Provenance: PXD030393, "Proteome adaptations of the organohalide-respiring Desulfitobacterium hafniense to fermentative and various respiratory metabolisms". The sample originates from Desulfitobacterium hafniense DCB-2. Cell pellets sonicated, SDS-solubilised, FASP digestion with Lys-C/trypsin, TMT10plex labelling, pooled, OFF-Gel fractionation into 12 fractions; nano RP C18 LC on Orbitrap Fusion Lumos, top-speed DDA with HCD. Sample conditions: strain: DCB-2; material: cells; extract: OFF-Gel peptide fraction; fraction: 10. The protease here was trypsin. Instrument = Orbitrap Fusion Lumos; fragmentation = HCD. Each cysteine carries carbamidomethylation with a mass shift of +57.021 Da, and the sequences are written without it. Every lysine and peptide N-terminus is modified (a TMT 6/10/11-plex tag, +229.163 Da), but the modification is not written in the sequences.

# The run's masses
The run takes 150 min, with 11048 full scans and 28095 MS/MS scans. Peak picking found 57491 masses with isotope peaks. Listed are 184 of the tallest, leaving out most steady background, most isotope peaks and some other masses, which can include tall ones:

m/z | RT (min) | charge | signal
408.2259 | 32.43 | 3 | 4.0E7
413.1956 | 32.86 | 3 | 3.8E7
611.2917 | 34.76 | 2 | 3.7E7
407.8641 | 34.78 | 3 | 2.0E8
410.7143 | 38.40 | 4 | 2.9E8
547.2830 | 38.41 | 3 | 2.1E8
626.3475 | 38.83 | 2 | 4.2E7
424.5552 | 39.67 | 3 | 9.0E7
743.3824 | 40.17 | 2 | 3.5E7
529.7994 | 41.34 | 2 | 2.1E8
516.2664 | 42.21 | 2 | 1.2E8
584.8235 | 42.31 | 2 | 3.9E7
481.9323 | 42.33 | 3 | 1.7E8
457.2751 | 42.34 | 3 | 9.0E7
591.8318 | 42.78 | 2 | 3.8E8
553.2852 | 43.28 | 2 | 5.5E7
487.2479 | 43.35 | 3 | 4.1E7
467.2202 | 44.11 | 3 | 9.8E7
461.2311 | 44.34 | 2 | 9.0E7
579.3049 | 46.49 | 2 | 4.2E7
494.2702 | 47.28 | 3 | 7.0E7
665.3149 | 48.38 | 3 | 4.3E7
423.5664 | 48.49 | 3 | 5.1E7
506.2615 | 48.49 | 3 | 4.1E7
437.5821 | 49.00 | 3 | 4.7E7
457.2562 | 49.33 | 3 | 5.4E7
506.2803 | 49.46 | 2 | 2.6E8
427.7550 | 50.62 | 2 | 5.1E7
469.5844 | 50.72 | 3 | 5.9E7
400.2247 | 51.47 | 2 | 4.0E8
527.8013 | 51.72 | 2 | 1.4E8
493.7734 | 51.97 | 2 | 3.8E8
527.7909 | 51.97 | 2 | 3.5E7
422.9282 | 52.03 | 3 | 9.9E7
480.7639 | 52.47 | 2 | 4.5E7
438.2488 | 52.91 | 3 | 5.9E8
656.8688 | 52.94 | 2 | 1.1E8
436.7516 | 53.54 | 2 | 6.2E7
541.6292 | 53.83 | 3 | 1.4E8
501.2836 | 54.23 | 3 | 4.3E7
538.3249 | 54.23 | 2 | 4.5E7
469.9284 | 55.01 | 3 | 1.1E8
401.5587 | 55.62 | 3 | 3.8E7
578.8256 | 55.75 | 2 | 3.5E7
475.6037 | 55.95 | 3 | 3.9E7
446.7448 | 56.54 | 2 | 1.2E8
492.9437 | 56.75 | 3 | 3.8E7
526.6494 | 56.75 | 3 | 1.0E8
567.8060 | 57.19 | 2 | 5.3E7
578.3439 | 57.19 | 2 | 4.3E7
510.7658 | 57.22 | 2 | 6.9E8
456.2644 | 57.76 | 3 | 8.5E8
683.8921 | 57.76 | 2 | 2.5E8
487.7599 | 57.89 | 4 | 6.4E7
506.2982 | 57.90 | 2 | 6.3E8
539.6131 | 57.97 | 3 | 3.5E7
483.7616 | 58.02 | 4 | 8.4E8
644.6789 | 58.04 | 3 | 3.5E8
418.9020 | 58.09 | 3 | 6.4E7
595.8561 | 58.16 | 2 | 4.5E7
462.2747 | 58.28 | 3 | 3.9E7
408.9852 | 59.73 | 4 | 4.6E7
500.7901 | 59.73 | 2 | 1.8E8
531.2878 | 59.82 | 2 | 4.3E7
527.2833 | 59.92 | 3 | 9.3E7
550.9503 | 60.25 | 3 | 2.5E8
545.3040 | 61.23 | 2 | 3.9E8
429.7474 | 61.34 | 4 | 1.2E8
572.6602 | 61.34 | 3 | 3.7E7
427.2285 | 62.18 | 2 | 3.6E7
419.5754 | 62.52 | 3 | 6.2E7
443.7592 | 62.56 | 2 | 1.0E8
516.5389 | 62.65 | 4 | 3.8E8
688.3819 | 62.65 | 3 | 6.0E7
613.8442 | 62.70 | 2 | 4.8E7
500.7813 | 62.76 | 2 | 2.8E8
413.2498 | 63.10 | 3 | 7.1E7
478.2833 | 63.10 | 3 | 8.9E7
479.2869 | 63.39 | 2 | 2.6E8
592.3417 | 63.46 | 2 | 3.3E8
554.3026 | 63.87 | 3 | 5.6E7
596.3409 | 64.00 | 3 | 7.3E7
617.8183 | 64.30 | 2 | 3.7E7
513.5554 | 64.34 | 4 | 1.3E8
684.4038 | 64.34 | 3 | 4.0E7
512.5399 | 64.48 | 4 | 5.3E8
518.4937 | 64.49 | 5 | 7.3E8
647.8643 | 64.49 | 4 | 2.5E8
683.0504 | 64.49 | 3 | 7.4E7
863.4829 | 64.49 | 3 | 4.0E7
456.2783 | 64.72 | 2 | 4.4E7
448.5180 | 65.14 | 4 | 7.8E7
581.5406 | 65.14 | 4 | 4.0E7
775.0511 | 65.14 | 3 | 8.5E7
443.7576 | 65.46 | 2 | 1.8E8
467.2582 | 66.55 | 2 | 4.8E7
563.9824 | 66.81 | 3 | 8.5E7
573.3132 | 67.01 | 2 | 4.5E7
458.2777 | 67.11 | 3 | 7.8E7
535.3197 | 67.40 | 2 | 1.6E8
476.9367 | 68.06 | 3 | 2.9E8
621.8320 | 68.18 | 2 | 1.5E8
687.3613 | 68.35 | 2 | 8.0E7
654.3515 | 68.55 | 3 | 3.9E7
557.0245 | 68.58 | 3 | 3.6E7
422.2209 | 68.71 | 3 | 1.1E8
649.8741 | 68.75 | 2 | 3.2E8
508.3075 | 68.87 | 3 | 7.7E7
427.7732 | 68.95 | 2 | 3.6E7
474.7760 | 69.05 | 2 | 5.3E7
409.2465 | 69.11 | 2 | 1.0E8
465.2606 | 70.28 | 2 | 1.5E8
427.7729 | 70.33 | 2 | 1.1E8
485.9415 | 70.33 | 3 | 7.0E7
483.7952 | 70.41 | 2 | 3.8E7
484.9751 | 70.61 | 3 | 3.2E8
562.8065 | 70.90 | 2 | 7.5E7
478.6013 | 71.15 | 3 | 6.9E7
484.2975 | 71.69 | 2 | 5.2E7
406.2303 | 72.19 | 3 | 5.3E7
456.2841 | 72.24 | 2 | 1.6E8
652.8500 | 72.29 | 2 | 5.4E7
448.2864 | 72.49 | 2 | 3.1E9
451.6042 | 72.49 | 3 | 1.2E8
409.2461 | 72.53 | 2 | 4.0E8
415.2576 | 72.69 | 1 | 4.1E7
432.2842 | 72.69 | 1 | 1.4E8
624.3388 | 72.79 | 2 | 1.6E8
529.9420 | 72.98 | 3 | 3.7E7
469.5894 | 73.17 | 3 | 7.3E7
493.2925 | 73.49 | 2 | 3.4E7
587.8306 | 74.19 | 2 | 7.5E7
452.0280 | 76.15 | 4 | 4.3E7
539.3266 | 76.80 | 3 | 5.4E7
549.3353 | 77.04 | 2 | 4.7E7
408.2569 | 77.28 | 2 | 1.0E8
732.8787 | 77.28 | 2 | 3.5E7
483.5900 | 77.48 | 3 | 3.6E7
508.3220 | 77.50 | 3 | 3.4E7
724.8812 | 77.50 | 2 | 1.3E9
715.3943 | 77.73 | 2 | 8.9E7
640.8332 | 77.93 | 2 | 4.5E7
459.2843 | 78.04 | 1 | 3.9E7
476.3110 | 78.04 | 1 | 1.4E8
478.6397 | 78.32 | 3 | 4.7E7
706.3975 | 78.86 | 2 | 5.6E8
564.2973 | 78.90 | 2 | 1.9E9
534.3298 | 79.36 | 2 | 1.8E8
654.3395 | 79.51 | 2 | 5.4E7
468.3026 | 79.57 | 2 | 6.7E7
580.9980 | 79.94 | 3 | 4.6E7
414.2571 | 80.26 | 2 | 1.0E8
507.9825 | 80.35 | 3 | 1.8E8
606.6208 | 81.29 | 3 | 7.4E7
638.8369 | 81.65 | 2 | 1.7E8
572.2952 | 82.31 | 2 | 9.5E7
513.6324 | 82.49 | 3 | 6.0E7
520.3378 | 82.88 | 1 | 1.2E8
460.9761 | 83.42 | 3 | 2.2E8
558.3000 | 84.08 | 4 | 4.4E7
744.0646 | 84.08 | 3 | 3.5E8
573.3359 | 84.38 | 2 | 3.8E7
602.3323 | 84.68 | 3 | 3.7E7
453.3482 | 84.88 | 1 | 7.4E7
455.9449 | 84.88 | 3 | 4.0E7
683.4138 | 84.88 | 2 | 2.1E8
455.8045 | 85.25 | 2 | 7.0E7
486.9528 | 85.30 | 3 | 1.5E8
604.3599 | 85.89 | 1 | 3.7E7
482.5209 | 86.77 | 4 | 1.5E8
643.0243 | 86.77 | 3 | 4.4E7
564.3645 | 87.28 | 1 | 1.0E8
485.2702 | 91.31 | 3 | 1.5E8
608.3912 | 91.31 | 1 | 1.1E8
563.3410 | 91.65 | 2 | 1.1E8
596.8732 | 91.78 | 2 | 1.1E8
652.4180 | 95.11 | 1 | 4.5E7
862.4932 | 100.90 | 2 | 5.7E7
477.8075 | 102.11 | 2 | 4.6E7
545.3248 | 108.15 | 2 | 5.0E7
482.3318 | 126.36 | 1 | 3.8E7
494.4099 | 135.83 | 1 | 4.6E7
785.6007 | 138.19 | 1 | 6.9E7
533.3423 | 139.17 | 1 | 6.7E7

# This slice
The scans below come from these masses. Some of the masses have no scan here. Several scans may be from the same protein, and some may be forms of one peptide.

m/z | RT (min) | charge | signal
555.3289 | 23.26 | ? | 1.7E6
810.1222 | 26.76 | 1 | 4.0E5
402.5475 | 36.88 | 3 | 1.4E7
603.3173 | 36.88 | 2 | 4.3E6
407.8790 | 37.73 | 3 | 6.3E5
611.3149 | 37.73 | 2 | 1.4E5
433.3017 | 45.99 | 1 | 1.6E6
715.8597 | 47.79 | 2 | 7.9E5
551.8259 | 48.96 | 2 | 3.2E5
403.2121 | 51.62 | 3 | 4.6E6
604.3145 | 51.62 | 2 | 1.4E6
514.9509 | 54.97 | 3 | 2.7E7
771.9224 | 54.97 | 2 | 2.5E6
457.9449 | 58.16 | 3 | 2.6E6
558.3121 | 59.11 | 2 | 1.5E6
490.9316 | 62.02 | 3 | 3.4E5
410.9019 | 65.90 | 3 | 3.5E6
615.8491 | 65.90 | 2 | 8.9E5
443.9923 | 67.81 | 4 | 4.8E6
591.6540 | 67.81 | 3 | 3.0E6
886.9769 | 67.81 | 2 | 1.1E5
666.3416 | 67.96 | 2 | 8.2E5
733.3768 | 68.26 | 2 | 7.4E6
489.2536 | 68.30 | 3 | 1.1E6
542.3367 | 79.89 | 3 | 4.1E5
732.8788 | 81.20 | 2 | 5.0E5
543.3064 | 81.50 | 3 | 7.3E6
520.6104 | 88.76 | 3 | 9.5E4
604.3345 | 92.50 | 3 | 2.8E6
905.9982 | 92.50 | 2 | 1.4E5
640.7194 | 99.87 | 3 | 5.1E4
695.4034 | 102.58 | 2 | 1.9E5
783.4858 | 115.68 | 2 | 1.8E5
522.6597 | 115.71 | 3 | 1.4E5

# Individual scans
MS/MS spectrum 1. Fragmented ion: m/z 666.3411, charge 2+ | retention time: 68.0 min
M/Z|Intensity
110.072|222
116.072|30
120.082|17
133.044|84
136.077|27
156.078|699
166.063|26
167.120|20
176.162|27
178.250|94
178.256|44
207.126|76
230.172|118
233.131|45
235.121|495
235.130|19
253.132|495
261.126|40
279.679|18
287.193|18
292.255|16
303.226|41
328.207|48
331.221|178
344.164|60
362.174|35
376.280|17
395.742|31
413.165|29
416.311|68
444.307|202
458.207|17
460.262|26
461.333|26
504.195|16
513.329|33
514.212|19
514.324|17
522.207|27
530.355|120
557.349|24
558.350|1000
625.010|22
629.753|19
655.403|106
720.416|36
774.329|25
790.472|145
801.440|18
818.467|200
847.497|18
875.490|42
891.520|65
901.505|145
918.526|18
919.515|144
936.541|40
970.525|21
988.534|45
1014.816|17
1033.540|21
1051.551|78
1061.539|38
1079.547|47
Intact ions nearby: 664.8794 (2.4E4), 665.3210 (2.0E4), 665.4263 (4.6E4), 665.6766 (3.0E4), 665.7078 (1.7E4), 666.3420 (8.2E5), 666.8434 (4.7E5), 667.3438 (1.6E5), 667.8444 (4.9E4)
Possible sequences:
1. TLNPYTCPH	0.99
Identified fragments: 110.07 = immonium H, 133.04 = immonium C(cam), 136.08 = immonium Y, 156.08 = y1, 230.17 = intact tag, 233.13 = internal PY-CO, 235.12 = y2-H2O, 253.13 = y2, 261.13 = internal PY, 303.23 = a1, 331.22 = b1, 344.16 = internal PYT-H2O, 362.17 = internal PYT, 413.17 = y3, 416.31 = a2, 444.31 = b2, 514.21 = y4, 522.21 = internal PYTC, 530.36 = a3, 558.35 = b3, 655.40 = b4, 774.33 = y6, 790.47 = a5, 801.44 = b5-NH3, 818.47 = b5, 891.52 = a6, 901.51 = b6-H2O, 919.52 = b6, 1051.55 = a7, 1061.54 = b7-H2O, 1079.55 = b7

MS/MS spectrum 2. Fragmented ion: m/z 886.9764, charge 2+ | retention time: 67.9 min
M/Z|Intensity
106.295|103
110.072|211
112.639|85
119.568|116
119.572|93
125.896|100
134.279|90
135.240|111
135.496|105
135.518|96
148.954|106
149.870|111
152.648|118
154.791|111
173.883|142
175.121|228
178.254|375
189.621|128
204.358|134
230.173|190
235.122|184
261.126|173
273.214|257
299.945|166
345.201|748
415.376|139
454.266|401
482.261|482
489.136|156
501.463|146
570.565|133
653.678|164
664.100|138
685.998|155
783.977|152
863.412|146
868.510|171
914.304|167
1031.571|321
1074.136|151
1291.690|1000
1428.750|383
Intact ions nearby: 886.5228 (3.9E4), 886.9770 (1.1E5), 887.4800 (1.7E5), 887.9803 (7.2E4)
Possible sequences:
1. DHPYYATASHLLR	0.90
Identified fragments: 110.07 = immonium H, 175.12 = y1, 230.17 = intact tag, 235.12 = internal HP, 261.13 = internal PY, 345.20 = b1, 454.27 = a2, 482.26 = b2, 868.51 = y8, 1031.57 = y9, 1291.69 = y11, 1428.75 = y12

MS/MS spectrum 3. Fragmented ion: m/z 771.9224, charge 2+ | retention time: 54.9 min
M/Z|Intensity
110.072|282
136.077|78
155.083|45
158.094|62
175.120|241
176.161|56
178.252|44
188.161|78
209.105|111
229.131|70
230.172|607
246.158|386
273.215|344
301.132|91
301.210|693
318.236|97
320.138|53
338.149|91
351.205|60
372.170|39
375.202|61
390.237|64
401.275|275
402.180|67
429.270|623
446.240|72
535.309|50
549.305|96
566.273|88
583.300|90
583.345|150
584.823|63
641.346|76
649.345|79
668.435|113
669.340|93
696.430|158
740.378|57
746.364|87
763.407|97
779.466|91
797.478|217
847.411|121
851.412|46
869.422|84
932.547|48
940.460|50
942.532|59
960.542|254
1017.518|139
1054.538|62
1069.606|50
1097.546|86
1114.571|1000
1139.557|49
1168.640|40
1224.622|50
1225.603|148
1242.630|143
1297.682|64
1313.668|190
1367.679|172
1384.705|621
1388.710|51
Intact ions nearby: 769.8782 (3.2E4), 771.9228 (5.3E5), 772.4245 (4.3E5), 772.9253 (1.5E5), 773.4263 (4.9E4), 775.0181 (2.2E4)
Possible sequences:
1. AQPGITYHAEAR	0.99
Identified fragments: 110.07 = immonium H, 136.08 = immonium Y, 155.08 = internal PG, 158.09 = y1-NH3, 175.12 = y1, 209.11 = internal HA, 229.13 = y2-NH3, 230.17 = intact tag, 246.16 = y2, 273.22 = a1, 301.13 = internal YH, 301.21 = b1, 320.14 = internal HAE-H2O, 338.15 = internal HAE, 372.17 = internal YHA, 375.20 = y3, 401.28 = a2, 402.18 = internal TYH, 429.27 = b2, 446.24 = y4, 549.31 = b8(2+), 566.27 = y5-NH3, 583.30 = y5, 583.35 = b4, 584.82 = b9(2+), 649.35 = b10(2+), 668.44 = a5, 669.34 = internal PGITYH, 696.43 = b5, 746.36 = y6, 763.41 = p-NH3(2+), 779.47 = b6-H2O, 797.48 = b6, 847.41 = y7, 932.55 = a7, 942.53 = b7-H2O, 960.54 = b7, 1017.52 = y9, 1097.55 = y10-NH3, 1114.57 = y10, 1168.64 = b9, 1224.62 = y11-H2O, 1225.60 = y11-NH3, 1242.63 = y11, 1297.68 = b10

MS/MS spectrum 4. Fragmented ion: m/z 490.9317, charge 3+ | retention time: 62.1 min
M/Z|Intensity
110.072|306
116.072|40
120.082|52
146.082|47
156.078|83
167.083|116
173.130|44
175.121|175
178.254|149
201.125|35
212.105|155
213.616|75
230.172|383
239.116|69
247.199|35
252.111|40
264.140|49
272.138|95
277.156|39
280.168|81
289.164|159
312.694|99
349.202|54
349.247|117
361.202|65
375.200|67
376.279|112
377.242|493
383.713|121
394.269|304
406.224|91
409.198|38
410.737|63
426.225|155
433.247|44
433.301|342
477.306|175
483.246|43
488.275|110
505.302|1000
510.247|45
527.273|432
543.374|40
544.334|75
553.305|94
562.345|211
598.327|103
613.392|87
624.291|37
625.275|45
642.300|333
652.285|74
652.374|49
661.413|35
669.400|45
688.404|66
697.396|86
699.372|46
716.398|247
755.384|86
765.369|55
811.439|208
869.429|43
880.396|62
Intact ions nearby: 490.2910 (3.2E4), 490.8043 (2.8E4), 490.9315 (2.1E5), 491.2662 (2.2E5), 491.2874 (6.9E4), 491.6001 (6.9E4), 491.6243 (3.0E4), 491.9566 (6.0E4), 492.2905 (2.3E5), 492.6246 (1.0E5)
Possible sequences:
1. FQPNIDTHNR	0.99
Identified fragments: 110.07 = immonium H, 120.08 = immonium F, 175.12 = y1, 212.11 = internal PN, 213.62 = y3(2+), 230.17 = intact tag, 239.12 = internal TH, 252.11 = internal HN, 264.14 = y4(2+), 272.14 = y2-NH3, 289.16 = y2, 349.25 = a1, 377.24 = b1, 409.20 = y3-NH3, 426.23 = y3, 477.31 = a2, 488.28 = b2-NH3, 505.30 = b2, 510.25 = y4-NH3, 527.27 = y4, 624.29 = y5-H2O, 625.28 = y5-NH3, 642.30 = y5, 688.40 = a4, 699.37 = b4-NH3, 716.40 = b4, 755.38 = y6, 869.43 = y7

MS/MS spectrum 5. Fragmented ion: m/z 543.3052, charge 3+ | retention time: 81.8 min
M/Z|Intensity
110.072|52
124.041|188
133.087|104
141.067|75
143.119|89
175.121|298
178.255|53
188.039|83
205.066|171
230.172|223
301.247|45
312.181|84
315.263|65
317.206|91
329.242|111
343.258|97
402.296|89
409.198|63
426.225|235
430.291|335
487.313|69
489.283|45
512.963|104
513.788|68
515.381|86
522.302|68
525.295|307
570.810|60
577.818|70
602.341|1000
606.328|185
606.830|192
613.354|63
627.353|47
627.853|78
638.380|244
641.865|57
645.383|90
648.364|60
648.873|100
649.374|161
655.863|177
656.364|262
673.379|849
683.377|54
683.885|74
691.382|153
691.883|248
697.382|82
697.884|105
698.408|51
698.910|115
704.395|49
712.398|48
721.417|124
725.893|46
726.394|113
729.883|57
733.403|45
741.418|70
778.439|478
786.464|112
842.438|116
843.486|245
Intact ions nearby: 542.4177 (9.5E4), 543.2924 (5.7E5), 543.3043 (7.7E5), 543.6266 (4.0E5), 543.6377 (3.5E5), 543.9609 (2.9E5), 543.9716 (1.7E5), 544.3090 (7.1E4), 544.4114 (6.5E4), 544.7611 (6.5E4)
Possible sequences:
1. VTGDALGM(+15.99)LVNHR	0.99
Identified fragments: 110.07 = immonium H, 175.12 = y1, 205.07 = internal GM(+15.99), 230.17 = intact tag, 301.25 = a1, 312.18 = y2, 329.24 = b1, 402.30 = a2, 409.20 = y3-NH3, 426.23 = y3, 430.29 = b2, 487.31 = b3, 513.79 = y9(2+), 525.30 = y4, 602.34 = b4, 638.38 = y5, 645.38 = a5, 673.38 = b5, 721.42 = y6-CH4SO, 778.44 = y7-CH4SO, 786.46 = b6, 842.44 = y7, 843.49 = b7

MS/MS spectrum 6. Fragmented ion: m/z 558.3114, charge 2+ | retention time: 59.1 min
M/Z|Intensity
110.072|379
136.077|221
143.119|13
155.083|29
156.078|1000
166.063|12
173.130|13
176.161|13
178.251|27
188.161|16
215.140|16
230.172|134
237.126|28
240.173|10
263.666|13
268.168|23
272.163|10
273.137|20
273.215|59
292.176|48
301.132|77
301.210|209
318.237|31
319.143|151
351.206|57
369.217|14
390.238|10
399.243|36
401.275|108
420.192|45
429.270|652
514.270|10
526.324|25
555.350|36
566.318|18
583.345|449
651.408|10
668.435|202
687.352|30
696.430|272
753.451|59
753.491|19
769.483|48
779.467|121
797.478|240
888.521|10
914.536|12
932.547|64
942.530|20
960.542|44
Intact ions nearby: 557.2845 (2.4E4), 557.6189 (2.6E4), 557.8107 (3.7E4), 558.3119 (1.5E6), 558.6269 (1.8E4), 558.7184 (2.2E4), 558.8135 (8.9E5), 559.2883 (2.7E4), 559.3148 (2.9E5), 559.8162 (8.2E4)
Relative to scan 3, the neutral mass is about 427.22 Da lighter. Shared peaks include that scan's b1, b2, b4, b5, b6 and b7. Shifted by that mass: scan 3's y5 to 156.08 (y1 here), y6 to 319.14 (y2 here), y7 to 420.19 (y3 here), y10 to 687.35 (y6 here).
Possible sequences:
1. AQPGITYH	0.99
Identified fragments: 110.07 = immonium H, 136.08 = immonium Y, 155.08 = internal PG, 156.08 = y1, 215.14 = internal IT, 230.17 = intact tag, 268.17 = internal PGI, 272.16 = internal GIT, 273.22 = a1, 301.13 = y2-H2O, 301.21 = b1, 319.14 = y2, 369.22 = internal PGIT, 401.28 = a2, 420.19 = y3, 429.27 = b2, 526.32 = b3, 555.35 = a4, 566.32 = b4-NH3, 583.35 = b4, 668.44 = a5, 687.35 = y6, 696.43 = b5, 769.48 = a6, 779.47 = b6-H2O, 797.48 = b6, 932.55 = a7, 942.53 = b7-H2O, 960.54 = b7

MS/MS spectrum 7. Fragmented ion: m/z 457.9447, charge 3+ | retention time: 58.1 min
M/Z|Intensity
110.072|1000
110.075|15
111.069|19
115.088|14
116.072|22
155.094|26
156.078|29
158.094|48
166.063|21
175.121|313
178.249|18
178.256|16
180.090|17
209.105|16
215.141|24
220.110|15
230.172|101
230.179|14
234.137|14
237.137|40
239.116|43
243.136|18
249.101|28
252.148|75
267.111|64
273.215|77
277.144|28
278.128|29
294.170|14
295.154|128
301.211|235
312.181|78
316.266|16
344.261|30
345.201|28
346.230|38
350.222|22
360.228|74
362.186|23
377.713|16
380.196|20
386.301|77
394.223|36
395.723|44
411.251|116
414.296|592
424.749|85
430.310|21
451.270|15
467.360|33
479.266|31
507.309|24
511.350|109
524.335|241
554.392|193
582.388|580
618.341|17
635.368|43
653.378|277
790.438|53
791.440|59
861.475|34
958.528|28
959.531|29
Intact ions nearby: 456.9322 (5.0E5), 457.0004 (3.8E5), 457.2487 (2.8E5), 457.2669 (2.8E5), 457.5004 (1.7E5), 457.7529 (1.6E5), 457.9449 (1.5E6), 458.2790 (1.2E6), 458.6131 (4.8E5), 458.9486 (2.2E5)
Possible sequences:
1. ALPAHELVHR	0.99
Identified fragments: 110.07 = immonium H, 158.09 = y1-NH3, 175.12 = y1, 209.11 = internal AH, 215.14 = internal EL-CO, 230.17 = intact tag, 237.14 = internal VH, 239.12 = internal HE-CO, 243.14 = internal EL, 249.10 = internal HE-H2O, 267.11 = internal HE, 273.22 = a1, 294.17 = y2-H2O, 295.15 = y2-NH3, 301.21 = b1, 312.18 = y2, 350.22 = internal LVH, 360.23 = b5(2+), 362.19 = internal HEL-H2O, 380.20 = internal HEL, 386.30 = a2, 394.22 = y3-NH3, 395.72 = y6(2+), 411.25 = y3, 414.30 = b2, 424.75 = b6(2+), 479.27 = internal HELV, 507.31 = y4-NH3, 511.35 = b3, 524.34 = y4, 554.39 = a4, 582.39 = b4, 635.37 = y5-H2O, 653.38 = y5, 790.44 = y6, 861.48 = y7, 958.53 = y8, 959.53 = y8 isotope

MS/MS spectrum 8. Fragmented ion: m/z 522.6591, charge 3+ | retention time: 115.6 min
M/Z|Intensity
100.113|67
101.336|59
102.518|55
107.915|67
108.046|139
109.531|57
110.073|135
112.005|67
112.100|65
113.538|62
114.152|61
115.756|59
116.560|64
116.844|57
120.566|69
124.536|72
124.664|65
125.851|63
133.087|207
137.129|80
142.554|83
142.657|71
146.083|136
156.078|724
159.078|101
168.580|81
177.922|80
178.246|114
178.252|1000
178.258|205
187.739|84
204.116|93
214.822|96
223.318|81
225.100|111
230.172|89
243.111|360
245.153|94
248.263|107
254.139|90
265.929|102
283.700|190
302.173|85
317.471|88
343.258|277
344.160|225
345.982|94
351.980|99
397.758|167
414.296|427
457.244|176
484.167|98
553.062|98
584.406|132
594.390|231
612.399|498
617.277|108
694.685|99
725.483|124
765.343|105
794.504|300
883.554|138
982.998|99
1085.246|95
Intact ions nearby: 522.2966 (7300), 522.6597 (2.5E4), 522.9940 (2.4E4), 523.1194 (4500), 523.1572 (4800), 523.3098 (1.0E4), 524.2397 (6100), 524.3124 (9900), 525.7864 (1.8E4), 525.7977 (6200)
Possible sequences:
1. IAPTLSALIITSH	0.99
Identified fragments: 110.07 = immonium H, 156.08 = y1, 225.10 = y2-H2O, 230.17 = intact tag, 243.11 = y2, 302.17 = internal TLS, 343.26 = b1, 344.16 = y3, 414.30 = b2, 457.24 = y4, 584.41 = a4, 594.39 = b4-H2O, 612.40 = b4, 725.48 = b5, 794.50 = b6-H2O, 883.55 = b7

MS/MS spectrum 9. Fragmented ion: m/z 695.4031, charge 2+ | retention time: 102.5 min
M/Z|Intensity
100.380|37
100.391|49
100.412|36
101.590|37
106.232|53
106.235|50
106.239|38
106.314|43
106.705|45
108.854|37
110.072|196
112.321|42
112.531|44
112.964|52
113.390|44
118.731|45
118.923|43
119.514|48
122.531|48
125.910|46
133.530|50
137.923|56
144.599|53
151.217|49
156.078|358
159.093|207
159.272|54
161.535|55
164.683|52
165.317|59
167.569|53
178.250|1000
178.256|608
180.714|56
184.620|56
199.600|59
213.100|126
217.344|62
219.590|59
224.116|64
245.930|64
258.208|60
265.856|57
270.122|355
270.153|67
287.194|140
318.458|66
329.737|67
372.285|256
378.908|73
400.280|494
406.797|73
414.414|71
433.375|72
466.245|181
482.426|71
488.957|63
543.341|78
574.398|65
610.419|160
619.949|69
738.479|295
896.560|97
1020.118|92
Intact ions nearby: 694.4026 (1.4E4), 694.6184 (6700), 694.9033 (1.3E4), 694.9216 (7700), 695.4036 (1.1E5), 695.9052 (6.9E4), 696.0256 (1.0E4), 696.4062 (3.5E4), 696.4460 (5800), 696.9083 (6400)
Possible sequences:
1. GIPIQWPVGGH	0.99
Identified fragments: 110.07 = immonium H, 156.08 = y1, 159.09 = immonium W, 213.10 = y2, 270.12 = y3, 287.19 = b1, 372.29 = a2, 400.28 = b2, 466.25 = y5, 610.42 = b4, 738.48 = b5

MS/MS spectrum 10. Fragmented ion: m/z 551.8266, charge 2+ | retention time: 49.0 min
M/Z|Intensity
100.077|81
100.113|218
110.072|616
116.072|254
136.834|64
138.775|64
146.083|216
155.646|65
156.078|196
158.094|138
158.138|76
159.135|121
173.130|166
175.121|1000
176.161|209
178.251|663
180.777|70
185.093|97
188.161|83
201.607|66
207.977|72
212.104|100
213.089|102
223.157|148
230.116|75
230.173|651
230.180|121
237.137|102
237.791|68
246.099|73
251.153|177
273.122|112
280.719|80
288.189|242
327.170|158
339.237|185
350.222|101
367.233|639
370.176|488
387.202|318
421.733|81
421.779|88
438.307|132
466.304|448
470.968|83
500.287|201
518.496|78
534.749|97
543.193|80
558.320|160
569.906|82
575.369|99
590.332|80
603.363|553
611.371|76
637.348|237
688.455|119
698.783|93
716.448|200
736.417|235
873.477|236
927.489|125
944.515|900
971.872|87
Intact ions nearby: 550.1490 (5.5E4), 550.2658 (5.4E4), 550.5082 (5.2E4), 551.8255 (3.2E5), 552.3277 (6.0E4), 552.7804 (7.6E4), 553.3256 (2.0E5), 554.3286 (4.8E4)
Possible sequences:
1. HVHLPDR	0.98
Identified fragments: 110.07 = immonium H, 158.09 = y1-NH3, 175.12 = y1, 185.09 = internal PD-CO, 213.09 = internal PD, 223.16 = internal HL-CO, 230.17 = intact tag, 237.14 = internal VH, 251.15 = internal HL, 273.12 = y2-NH3, 339.24 = a1, 350.22 = internal VHL, 367.23 = b1, 370.18 = y3-NH3, 387.20 = y3, 438.31 = a2, 466.30 = b2, 500.29 = y4, 575.37 = a3, 603.36 = b3, 637.35 = y5, 688.46 = a4, 716.45 = b4, 736.42 = y6

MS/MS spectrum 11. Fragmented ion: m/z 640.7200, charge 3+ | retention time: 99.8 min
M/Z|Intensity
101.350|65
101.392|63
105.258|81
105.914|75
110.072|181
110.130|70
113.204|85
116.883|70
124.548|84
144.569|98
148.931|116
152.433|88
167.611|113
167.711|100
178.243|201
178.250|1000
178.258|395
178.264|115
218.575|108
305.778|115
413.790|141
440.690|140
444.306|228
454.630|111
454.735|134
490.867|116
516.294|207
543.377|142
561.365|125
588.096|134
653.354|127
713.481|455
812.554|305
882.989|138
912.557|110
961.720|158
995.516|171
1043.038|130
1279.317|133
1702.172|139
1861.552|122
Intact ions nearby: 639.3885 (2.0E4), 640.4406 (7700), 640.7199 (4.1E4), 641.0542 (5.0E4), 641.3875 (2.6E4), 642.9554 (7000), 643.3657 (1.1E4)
Possible sequences:
1. TLVLGVIGADVHAVGNR	0.90
Identified fragments: 110.07 = immonium H, 444.31 = b2, 516.29 = y5, 543.38 = b3, 653.35 = y6, 713.48 = b5, 812.55 = b6, 995.52 = y10

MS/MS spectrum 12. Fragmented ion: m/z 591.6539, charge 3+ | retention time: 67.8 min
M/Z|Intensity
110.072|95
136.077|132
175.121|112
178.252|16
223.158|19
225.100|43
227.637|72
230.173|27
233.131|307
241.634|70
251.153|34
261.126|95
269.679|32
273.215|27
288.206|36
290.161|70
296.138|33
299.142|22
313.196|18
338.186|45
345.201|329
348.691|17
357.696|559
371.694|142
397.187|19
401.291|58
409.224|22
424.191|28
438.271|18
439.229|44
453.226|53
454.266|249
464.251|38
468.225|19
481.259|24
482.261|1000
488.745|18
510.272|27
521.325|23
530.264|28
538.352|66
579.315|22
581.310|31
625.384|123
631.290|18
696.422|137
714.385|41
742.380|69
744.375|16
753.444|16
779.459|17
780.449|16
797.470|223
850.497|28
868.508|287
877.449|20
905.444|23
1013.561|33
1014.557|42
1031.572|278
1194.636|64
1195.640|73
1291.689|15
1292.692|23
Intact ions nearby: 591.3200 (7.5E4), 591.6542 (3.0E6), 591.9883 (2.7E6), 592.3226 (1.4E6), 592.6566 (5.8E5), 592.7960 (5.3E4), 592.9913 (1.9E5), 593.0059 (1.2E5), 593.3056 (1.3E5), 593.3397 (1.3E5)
The same neutral mass as scan 2, in a different charge state and at about the same time. Recurring here: that scan's b1, b2, y1, y8, y9 and y11.
Possible sequences:
1. DHPYYATASHLLR	0.99
Identified fragments: 110.07 = immonium H, 136.08 = immonium Y, 175.12 = y1, 223.16 = internal HL-CO, 225.10 = internal SH, 230.17 = intact tag, 233.13 = internal PY-CO, 241.63 = b2(2+), 251.15 = internal HL, 261.13 = internal PY, 269.68 = y4(2+), 288.21 = y2, 290.16 = b3(2+), 296.14 = internal ASH, 313.20 = y5(2+), 338.19 = internal SHL, 345.20 = b1, 371.69 = b4(2+), 397.19 = internal TASH, 401.29 = y3, 409.22 = internal ASHL, 424.19 = internal PYY, 453.23 = b5(2+), 454.27 = a2, 464.25 = b2-H2O, 482.26 = b2, 488.75 = b6(2+), 521.33 = y4-NH3, 530.26 = b7-H2O(2+), 538.35 = y4, 579.32 = b3, 625.38 = y5, 696.42 = y6, 714.39 = a4, 742.38 = b4, 779.46 = y7-H2O, 780.45 = y7-NH3, 797.47 = y7, 850.50 = y8-H2O, 868.51 = y8, 877.45 = a5, 905.44 = b5, 1013.56 = y9-H2O, 1014.56 = y9-H2O isotope, 1031.57 = y9, 1194.64 = y10, 1195.64 = y10 isotope, 1291.69 = y11, 1292.69 = y11 isotope

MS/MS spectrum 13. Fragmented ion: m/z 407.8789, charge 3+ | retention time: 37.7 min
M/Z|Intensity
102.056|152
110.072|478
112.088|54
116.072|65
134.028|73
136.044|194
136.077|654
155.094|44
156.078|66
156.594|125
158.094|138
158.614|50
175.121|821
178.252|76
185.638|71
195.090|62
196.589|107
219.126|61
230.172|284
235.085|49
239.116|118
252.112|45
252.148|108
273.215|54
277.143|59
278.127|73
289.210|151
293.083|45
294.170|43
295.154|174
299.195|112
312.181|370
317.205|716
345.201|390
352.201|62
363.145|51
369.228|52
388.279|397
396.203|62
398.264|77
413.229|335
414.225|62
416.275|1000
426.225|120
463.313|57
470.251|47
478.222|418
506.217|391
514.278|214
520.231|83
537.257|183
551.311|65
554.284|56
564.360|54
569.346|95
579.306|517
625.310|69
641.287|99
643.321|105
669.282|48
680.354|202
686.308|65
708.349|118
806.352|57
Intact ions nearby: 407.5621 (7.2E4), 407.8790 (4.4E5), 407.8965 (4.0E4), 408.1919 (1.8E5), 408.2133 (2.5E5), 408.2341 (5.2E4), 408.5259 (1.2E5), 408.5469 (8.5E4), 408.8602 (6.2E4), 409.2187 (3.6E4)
Possible sequences:
1. SVM(+31.99)ETTHR	0.90
Identified fragments: 102.06 = immonium E, 110.07 = immonium H, 112.09 = immonium R-NH3, 156.59 = y2(2+), 158.09 = y1-NH3, 175.12 = y1, 230.17 = intact tag, 239.12 = internal TH, 289.21 = a1, 293.08 = internal M(+31.99)E, 294.17 = y2-H2O, 295.15 = y2-NH3, 312.18 = y2, 317.21 = b1, 388.28 = a2, 396.20 = y3-NH3, 398.26 = b2-H2O, 413.23 = y3, 416.28 = b2, 514.28 = y4, 551.31 = a3, 579.31 = b3, 625.31 = y5-H2O, 643.32 = y5, 680.35 = a4, 708.35 = b4, 806.35 = y6

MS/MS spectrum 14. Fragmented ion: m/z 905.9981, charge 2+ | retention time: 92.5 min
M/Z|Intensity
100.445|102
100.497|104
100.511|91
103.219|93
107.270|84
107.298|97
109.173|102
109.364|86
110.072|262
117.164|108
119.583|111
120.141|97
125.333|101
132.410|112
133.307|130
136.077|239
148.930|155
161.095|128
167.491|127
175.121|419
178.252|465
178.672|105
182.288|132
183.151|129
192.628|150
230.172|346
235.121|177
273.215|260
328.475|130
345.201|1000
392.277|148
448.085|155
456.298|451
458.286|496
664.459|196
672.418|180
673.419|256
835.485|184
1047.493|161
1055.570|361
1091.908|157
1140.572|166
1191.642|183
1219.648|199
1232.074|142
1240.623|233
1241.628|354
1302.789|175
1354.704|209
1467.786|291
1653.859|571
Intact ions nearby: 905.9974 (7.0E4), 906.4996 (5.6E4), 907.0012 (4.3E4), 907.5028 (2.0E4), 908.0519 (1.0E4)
Possible sequences:
1. DLLTYYGYHPLAR	0.99
Identified fragments: 110.07 = immonium H, 136.08 = immonium Y, 175.12 = y1, 230.17 = intact tag, 345.20 = b1, 456.30 = y4, 458.29 = b2, 672.42 = b4, 835.49 = b5, 1055.57 = b7, 1240.62 = y10, 1241.63 = y10 isotope

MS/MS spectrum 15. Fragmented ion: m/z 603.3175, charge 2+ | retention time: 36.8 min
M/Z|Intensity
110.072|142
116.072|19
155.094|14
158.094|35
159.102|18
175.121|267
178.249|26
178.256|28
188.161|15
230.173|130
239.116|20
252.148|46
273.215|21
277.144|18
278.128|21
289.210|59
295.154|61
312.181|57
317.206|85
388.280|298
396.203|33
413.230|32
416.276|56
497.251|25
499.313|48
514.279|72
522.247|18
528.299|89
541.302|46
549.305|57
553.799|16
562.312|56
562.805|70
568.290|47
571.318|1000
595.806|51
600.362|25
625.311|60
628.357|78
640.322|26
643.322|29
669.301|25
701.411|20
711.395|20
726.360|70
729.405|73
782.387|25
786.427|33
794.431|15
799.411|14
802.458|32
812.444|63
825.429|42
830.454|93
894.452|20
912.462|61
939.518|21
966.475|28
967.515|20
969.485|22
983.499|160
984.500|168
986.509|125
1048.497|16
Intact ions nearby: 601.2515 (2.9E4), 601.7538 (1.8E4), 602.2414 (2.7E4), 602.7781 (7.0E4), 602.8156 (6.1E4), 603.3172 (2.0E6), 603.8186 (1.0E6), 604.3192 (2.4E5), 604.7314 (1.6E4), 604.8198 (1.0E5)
Relative to scan 13, the neutral mass is about 15.99 Da lighter. Shared peaks include scan 13's b1, b2, y1, y2, y3, y4 and y5.
Possible sequences:
1. SVM(+15.99)ETTHR	0.99
Identified fragments: 110.07 = immonium H, 158.09 = y1-NH3, 175.12 = y1, 230.17 = intact tag, 289.21 = a1, 295.15 = y2-NH3, 312.18 = y2, 317.21 = b1, 388.28 = a2, 396.20 = y3-NH3, 413.23 = y3, 416.28 = b2, 497.25 = y4-NH3, 499.31 = b3-CH4SO, 514.28 = y4, 571.32 = p-CH4SO(2+), 625.31 = y5-H2O, 628.36 = b4-CH4SO, 643.32 = y5, 726.36 = y6-CH4SO, 729.41 = b5-CH4SO, 825.43 = y7-CH4SO, 830.45 = b6-CH4SO, 894.45 = b6, 967.52 = b7-CH4SO

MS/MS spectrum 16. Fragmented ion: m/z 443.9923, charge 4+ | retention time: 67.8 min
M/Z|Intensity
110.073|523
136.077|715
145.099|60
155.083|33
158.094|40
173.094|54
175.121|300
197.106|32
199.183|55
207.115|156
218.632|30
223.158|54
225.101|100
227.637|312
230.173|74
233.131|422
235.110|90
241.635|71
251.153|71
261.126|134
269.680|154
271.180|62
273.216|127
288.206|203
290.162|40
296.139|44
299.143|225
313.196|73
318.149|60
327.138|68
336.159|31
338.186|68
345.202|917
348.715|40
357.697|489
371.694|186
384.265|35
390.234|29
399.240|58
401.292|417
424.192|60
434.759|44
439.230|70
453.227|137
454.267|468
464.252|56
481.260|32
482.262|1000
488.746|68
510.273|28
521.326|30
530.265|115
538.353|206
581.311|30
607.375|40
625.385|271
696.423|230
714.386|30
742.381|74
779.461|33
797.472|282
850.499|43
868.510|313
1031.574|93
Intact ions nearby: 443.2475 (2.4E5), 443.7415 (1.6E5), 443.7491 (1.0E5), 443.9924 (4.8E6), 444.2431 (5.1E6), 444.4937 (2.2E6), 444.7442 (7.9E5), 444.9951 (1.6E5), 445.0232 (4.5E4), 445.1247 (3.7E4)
Same neutral mass as scan 12, in a different charge state and at about the same time. Shared peaks include scan 12's y4, y4(2+), y5, y5(2+), y6, y7, y8 and y9.
Possible sequences:
1. DHPYYATASHLLR	0.99
Identified fragments: 110.07 = immonium H, 136.08 = immonium Y, 145.10 = internal AT-CO, 155.08 = internal AT-H2O, 158.09 = y1-NH3, 173.09 = internal AT, 175.12 = y1, 197.11 = internal SH-CO, 207.12 = internal YA-CO, 223.16 = internal HL-CO, 225.10 = internal SH, 230.17 = intact tag, 233.13 = internal PY-CO, 235.11 = internal YA, 241.64 = b2(2+), 251.15 = internal HL, 261.13 = internal PY, 269.68 = y4(2+), 271.18 = y2-NH3, 288.21 = y2, 290.16 = b3(2+), 296.14 = internal ASH, 299.14 = internal YY-CO, 313.20 = y5(2+), 318.15 = internal YAT-H2O, 327.14 = internal YY, 336.16 = internal YAT, 338.19 = internal SHL, 345.20 = b1, 348.72 = y6(2+), 371.69 = b4(2+), 384.27 = y3-NH3, 390.23 = y7-H2O(2+), 399.24 = y7(2+), 401.29 = y3, 424.19 = internal PYY, 434.76 = y8(2+), 453.23 = b5(2+), 454.27 = a2, 464.25 = b2-H2O, 482.26 = b2, 488.75 = b6(2+), 521.33 = y4-NH3, 530.27 = b7-H2O(2+), 538.35 = y4, 607.38 = y5-H2O, 625.39 = y5, 696.42 = y6, 714.39 = a4, 742.38 = b4, 779.46 = y7-H2O, 797.47 = y7, 850.50 = y8-H2O, 868.51 = y8, 1031.57 = y9

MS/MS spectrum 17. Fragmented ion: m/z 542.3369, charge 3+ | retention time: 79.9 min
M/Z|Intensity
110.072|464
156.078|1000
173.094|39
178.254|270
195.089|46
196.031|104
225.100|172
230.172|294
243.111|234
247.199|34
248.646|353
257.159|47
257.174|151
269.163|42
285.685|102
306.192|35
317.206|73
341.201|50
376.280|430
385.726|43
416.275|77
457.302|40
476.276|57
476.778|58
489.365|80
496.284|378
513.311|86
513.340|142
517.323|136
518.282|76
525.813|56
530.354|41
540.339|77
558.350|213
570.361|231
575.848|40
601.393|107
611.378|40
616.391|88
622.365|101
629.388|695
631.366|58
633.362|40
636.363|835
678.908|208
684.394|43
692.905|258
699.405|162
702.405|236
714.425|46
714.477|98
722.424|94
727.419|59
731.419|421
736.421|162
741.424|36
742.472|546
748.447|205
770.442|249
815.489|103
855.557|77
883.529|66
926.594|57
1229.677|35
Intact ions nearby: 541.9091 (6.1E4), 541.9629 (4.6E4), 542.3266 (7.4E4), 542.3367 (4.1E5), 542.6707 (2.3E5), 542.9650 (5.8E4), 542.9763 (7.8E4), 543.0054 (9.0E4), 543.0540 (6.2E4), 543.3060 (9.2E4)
Possible sequences:
1. GIGTALIAEGHK	0.99
Identified fragments: 110.07 = immonium H, 230.17 = intact tag, 257.17 = y2(2+), 285.69 = y3(2+), 341.20 = y4-H2O(2+), 376.28 = y1, 385.73 = y5(2+), 457.30 = b3, 513.34 = y2, 525.81 = y8-NH3(2+), 530.35 = a4, 540.34 = b4-H2O, 558.35 = b4, 570.36 = y3, 575.85 = y9-H2O(2+), 601.39 = a5, 611.38 = b5-H2O, 629.39 = b5, 699.41 = y4, 714.48 = a6, 742.47 = b6, 770.44 = y5, 855.56 = b7, 883.53 = y6, 926.59 = b8

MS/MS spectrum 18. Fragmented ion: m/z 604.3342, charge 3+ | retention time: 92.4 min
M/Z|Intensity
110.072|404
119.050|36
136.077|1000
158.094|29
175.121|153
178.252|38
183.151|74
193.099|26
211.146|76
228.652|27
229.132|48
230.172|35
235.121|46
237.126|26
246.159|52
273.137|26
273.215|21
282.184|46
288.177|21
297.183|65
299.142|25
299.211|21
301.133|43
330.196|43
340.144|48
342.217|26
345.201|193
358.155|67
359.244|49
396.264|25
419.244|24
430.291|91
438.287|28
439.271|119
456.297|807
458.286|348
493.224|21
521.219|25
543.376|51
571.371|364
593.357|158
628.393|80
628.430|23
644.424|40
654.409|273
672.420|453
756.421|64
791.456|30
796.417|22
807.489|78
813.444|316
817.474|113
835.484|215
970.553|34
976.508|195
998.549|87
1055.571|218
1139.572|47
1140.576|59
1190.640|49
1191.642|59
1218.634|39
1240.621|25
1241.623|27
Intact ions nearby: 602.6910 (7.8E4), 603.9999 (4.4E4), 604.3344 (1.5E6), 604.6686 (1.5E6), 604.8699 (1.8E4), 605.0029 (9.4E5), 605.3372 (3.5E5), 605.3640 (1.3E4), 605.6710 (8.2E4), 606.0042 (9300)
Same neutral mass as scan 14, at another charge and at about the same time. Recurring here: that scan's b1, b2, b4, b5, b7, y1, y4 and y10.
Possible sequences:
1. DLLTYYGYHPLAR	0.99
Identified fragments: 110.07 = immonium H, 136.08 = immonium Y, 158.09 = y1-NH3, 175.12 = y1, 183.15 = internal PL-CO, 211.15 = internal PL, 228.65 = y4(2+), 229.13 = y2-NH3, 230.17 = intact tag, 235.12 = internal HP, 246.16 = y2, 273.14 = internal YH-CO, 282.18 = internal PLA, 297.18 = y5(2+), 301.13 = internal YH, 342.22 = y3-NH3, 345.20 = b1, 358.16 = internal GYH, 359.24 = y3, 419.24 = internal HPLA, 430.29 = a2, 438.29 = y4-H2O, 439.27 = y4-NH3, 456.30 = y4, 458.29 = b2, 521.22 = internal YGYH, 543.38 = a3, 571.37 = b3, 593.36 = y5, 644.42 = a4, 654.41 = b4-H2O, 672.42 = b4, 756.42 = y6, 796.42 = y7-NH3, 807.49 = a5, 813.44 = y7, 817.47 = b5-H2O, 835.48 = b5, 970.55 = a6, 976.51 = y8, 998.55 = b6, 1055.57 = b7, 1139.57 = y9, 1140.58 = y9 isotope, 1190.64 = a8, 1191.64 = a8 isotope, 1218.63 = b8, 1240.62 = y10, 1241.62 = y10 isotope

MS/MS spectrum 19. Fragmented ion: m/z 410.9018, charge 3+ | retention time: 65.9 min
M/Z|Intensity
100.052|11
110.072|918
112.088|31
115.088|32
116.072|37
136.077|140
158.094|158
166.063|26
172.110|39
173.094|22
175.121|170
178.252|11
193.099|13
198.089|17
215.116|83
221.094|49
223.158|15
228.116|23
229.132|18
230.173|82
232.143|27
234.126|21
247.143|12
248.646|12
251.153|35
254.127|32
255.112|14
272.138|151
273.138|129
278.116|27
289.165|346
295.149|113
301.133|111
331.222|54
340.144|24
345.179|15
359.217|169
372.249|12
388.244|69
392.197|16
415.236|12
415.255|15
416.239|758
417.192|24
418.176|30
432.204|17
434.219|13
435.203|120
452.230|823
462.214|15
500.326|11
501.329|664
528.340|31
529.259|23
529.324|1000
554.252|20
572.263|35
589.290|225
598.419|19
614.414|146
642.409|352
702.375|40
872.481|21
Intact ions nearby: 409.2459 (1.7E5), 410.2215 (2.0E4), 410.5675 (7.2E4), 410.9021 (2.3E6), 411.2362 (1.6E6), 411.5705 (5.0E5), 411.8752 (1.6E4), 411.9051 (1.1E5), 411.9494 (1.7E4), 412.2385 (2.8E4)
Possible sequences:
1. EGLLHYGGR	0.99
Identified fragments: 110.07 = immonium H, 112.09 = immonium R-NH3, 136.08 = immonium Y, 158.09 = y1-NH3, 175.12 = y1, 193.10 = internal YG-CO, 215.12 = y2-NH3, 221.09 = internal YG, 223.16 = internal LH-CO, 230.17 = intact tag, 232.14 = y2, 251.15 = internal LH, 272.14 = y3-NH3, 273.14 = internal HY-CO, 278.12 = internal YGG, 289.17 = y3, 295.15 = y5(2+), 301.13 = internal HY, 331.22 = a1, 359.22 = b1, 388.24 = a2, 416.24 = b2, 434.22 = y4-H2O, 435.20 = y4-NH3, 452.23 = y4, 501.33 = a3, 529.32 = b3, 572.26 = y5-NH3, 589.29 = y5, 614.41 = a4, 642.41 = b4, 702.38 = y6, 872.48 = y8

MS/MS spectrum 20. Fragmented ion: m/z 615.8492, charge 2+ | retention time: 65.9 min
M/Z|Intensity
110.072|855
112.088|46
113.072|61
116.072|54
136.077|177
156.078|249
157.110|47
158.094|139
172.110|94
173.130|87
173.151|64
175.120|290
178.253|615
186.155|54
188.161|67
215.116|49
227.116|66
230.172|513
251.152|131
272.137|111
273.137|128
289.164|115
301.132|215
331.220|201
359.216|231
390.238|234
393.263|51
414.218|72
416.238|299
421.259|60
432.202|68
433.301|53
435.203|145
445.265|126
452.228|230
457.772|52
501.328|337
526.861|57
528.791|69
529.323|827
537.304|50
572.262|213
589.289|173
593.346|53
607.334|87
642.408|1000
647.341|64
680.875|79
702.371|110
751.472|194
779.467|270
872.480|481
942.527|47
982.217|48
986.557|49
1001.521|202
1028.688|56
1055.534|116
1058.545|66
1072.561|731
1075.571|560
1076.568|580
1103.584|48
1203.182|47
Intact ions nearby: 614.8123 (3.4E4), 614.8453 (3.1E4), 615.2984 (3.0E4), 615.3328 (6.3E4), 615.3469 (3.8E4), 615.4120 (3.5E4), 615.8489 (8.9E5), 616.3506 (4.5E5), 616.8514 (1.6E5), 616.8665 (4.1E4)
Same neutral mass as scan 19, at another charge and at about the same time. The peaks in common include that scan's b3, b4, y1, y3, y4, y5, y6 and y8.
Possible sequences:
1. EGLLHYGGR	0.99
Identified fragments: 110.07 = immonium H, 112.09 = immonium R-NH3, 136.08 = immonium Y, 157.11 = y1-H2O, 158.09 = y1-NH3, 175.12 = y1, 215.12 = y2-NH3, 230.17 = intact tag, 251.15 = internal LH, 272.14 = y3-NH3, 273.14 = internal HY-CO, 289.16 = y3, 301.13 = internal HY, 331.22 = a1, 359.22 = b1, 390.24 = b5(2+), 414.22 = internal LHY, 416.24 = b2, 421.26 = internal GLLH, 435.20 = y4-NH3, 452.23 = y4, 501.33 = a3, 528.79 = b8(2+), 529.32 = b3, 572.26 = y5-NH3, 589.29 = y5, 607.33 = p-NH3(2+), 642.41 = b4, 702.37 = y6, 751.47 = a5, 779.47 = b5, 872.48 = y8, 942.53 = b6

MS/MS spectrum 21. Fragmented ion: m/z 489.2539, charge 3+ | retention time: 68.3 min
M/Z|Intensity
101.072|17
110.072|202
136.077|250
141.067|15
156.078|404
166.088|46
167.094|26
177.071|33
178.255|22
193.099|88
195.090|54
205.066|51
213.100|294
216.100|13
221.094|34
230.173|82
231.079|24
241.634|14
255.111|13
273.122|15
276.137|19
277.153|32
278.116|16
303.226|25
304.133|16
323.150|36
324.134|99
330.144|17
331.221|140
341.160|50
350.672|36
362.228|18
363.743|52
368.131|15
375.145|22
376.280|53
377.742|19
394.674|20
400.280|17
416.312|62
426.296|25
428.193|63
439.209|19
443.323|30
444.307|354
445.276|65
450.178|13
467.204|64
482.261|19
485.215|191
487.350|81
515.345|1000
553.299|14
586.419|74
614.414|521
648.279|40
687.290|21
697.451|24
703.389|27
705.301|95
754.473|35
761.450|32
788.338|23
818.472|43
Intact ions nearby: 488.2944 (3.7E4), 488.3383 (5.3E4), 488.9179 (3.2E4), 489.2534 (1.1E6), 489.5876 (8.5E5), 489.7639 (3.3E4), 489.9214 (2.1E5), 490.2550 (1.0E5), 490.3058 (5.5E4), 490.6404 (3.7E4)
Possible sequences:
1. TIAVM(+15.99)GYGSQGH	0.99
Identified fragments: 101.07 = immonium Q, 110.07 = immonium H, 136.08 = immonium Y, 156.08 = y1, 177.07 = internal M(+15.99)G-CO, 193.10 = internal GY-CO, 195.09 = y2-H2O, 205.07 = internal M(+15.99)G, 213.10 = y2, 216.10 = internal SQ, 221.09 = internal GY, 230.17 = intact tag, 255.11 = internal GSQ-H2O, 273.12 = internal GSQ, 278.12 = internal GYG, 303.23 = a1, 304.13 = internal VM(+15.99)G, 323.15 = y3-H2O, 324.13 = y3-NH3, 330.14 = internal GSQG, 331.22 = b1, 341.16 = y3, 368.13 = internal M(+15.99)GY, 416.31 = a2, 426.30 = b2-H2O, 428.19 = y4, 444.31 = b2, 467.20 = y5-H2O, 485.22 = y5, 487.35 = a3, 515.35 = b3, 586.42 = a4, 614.41 = b4, 648.28 = y6, 687.29 = y7-H2O, 697.45 = b5-CH4SO, 705.30 = y7, 754.47 = b6-CH4SO, 761.45 = b5, 788.34 = y8-CH4SO, 818.47 = b6

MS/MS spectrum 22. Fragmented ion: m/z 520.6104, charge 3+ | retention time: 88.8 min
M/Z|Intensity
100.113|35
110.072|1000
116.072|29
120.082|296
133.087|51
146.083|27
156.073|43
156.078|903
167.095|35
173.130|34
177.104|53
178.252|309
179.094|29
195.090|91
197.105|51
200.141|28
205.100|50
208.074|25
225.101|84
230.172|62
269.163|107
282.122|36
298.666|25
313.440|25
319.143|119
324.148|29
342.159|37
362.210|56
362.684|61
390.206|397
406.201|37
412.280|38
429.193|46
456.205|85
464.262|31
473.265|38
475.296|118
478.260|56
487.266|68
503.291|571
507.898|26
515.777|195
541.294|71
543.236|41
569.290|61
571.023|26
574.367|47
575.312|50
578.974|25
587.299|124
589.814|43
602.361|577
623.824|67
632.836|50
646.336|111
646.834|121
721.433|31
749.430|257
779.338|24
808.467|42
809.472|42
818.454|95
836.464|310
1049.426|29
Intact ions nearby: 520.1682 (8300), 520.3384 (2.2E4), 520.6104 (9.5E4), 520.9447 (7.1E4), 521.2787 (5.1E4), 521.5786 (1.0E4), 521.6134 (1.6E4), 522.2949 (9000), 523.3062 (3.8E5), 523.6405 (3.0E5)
Possible sequences:
1. CLVFSHGFNIH	0.99
Identified fragments: 110.07 = immonium H, 120.08 = immonium F, 156.08 = y1, 167.10 = internal HG-CO, 177.10 = internal GF-CO, 195.09 = internal HG, 197.11 = internal SH-CO, 205.10 = internal GF, 225.10 = internal SH, 230.17 = intact tag, 269.16 = y2, 282.12 = internal SHG, 319.14 = internal GFN, 342.16 = internal HGF, 362.21 = a1, 362.68 = y6(2+), 390.21 = b1, 406.20 = y7(2+), 429.19 = internal FSHG, 456.21 = internal HGFN, 475.30 = a2, 478.26 = b6-H2O(2+), 487.27 = b6(2+), 503.29 = b2, 515.78 = b7(2+), 574.37 = a3, 587.30 = y5, 602.36 = b3, 646.34 = b9(2+), 646.83 = b9(2+) isotope, 721.43 = a4, 749.43 = b4, 808.47 = a5, 809.47 = a5 isotope, 818.45 = b5-H2O, 836.46 = b5

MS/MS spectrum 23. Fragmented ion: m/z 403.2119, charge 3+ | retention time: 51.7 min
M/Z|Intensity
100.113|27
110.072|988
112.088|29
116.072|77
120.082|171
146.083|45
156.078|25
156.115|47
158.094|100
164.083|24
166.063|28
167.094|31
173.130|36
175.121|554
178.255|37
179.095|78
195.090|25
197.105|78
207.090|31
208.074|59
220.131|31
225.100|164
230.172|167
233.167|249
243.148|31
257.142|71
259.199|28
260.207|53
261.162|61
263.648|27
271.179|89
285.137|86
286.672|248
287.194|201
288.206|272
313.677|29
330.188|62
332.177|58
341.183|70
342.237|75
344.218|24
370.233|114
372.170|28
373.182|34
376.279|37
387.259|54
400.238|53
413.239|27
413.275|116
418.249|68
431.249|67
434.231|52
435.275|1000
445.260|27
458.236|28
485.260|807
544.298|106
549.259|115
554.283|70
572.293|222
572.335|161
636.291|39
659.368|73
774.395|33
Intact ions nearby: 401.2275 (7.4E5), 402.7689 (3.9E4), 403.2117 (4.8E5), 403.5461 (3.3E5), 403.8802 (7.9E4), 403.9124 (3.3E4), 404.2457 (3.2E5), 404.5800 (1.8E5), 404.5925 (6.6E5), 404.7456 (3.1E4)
Possible sequences:
1. GM(+15.99)DSHFIR	0.99
Identified fragments: 110.07 = immonium H, 112.09 = immonium R-NH3, 120.08 = immonium F, 158.09 = y1-NH3, 175.12 = y1, 197.11 = internal SH-CO, 207.09 = internal SH-H2O, 225.10 = internal SH, 230.17 = intact tag, 233.17 = internal FI-CO, 257.14 = internal HF-CO, 259.20 = a1, 261.16 = internal FI, 271.18 = y2-NH3, 285.14 = internal HF, 286.67 = y4(2+), 287.19 = b1, 288.21 = y2, 330.19 = y5(2+), 370.23 = b2-CH4SO, 372.17 = internal SHF, 418.25 = y3-NH3, 434.23 = b2, 435.28 = y3, 485.26 = b3-CH4SO, 549.26 = b3, 572.29 = b4-CH4SO, 572.34 = y4, 636.29 = b4, 659.37 = y5, 774.40 = y6

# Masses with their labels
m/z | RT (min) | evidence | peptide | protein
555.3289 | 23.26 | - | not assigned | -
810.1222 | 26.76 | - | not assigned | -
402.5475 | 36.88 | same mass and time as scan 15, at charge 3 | SVM(+15.99)ETTHR | Phosphoribulokinase/uridine kinase (B8G016)
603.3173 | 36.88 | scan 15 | SVM(+15.99)ETTHR | Phosphoribulokinase/uridine kinase (B8G016)
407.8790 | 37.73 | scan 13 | SVM(+31.99)ETTHR | Phosphoribulokinase/uridine kinase (B8G016)
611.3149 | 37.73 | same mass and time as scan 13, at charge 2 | SVM(+31.99)ETTHR | Phosphoribulokinase/uridine kinase (B8G016)
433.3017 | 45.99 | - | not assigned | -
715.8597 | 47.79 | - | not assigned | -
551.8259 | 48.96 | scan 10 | HVHLPDR | 60 kDa chaperonin (B8FVZ4)
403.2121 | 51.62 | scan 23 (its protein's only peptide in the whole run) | GM(+15.99)DSHFIR | Chemotaxis protein CheW (B8FTS0) (rests on one peptide)
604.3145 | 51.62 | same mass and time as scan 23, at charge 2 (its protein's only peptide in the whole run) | GM(+15.99)DSHFIR | Chemotaxis protein CheW (B8FTS0) (rests on one peptide)
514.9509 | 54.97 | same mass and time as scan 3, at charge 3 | AQPGITYHAEAR | 60 kDa chaperonin (B8FVZ4)
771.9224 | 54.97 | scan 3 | AQPGITYHAEAR | 60 kDa chaperonin (B8FVZ4)
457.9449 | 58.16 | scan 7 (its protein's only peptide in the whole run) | ALPAHELVHR | trpA (rests on one peptide)
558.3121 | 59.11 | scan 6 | AQPGITYH | 60 kDa chaperonin (B8FVZ4)
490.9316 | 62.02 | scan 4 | FQPNIDTHNR | Phosphoribulokinase/uridine kinase (B8G016)
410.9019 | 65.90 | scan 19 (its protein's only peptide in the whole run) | EGLLHYGGR | dltA (rests on one peptide)
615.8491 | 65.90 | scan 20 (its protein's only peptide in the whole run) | EGLLHYGGR | dltA (rests on one peptide)
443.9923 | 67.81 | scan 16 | DHPYYATASHLLR | Phosphoribulokinase/uridine kinase (B8G016)
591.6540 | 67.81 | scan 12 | DHPYYATASHLLR | Phosphoribulokinase/uridine kinase (B8G016)
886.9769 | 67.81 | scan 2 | DHPYYATASHLLR | Phosphoribulokinase/uridine kinase (B8G016)
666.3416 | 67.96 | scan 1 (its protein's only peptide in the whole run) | TLNPYTCPH | mutL (rests on one peptide)
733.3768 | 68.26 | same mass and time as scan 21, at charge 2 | TIAVM(+15.99)GYGSQGH | ilvC
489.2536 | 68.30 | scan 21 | TIAVM(+15.99)GYGSQGH | ilvC
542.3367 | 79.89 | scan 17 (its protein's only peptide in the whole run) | GIGTALIAEGHK | GCN5-related N-acetyltransferase (B8FU72) (rests on one peptide)
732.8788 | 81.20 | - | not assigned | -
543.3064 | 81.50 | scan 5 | VTGDALGM(+15.99)LVNHR | 60 kDa chaperonin (B8FVZ4)
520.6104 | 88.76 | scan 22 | CLVFSHGFNIH | ilvC
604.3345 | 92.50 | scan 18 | DLLTYYGYHPLAR | Ferredoxin (B8FXA0)
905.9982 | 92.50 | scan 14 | DLLTYYGYHPLAR | Ferredoxin (B8FXA0)
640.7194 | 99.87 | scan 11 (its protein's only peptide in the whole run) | TLVLGVIGADVHAVGNR | glmS (rests on one peptide)
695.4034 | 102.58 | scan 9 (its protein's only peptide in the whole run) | GIPIQWPVGGH | tnaA (rests on one peptide)
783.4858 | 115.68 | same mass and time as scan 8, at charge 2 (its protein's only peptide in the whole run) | IAPTLSALIITSH | Metal dependent phosphohydrolase (B8FUL4) (rests on one peptide)
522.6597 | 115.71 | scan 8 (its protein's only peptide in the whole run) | IAPTLSALIITSH | Metal dependent phosphohydrolase (B8FUL4) (rests on one peptide)

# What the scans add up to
- Scans 2, 4, 12, 13, 15 and 16: 3 peptides of Phosphoribulokinase/uridine kinase (Dhaf_3054, B8G016). These scans cover residues 2-9, 336-345 and 422-434 of its 462 residues.
- Scans 3, 5, 6 and 10: 4 peptides of 60 kDa chaperonin (Dhaf_0716, B8FVZ4). These scans cover residues 6-17, 63-69 and 256-268 of its 541 residues.
- Scans 21 and 22: 2 peptides of Ketol-acid reductoisomerase (NADP(+)) (ilvC, B8FU98). These scans cover residues 19-30 and 103-113 of its 333 residues.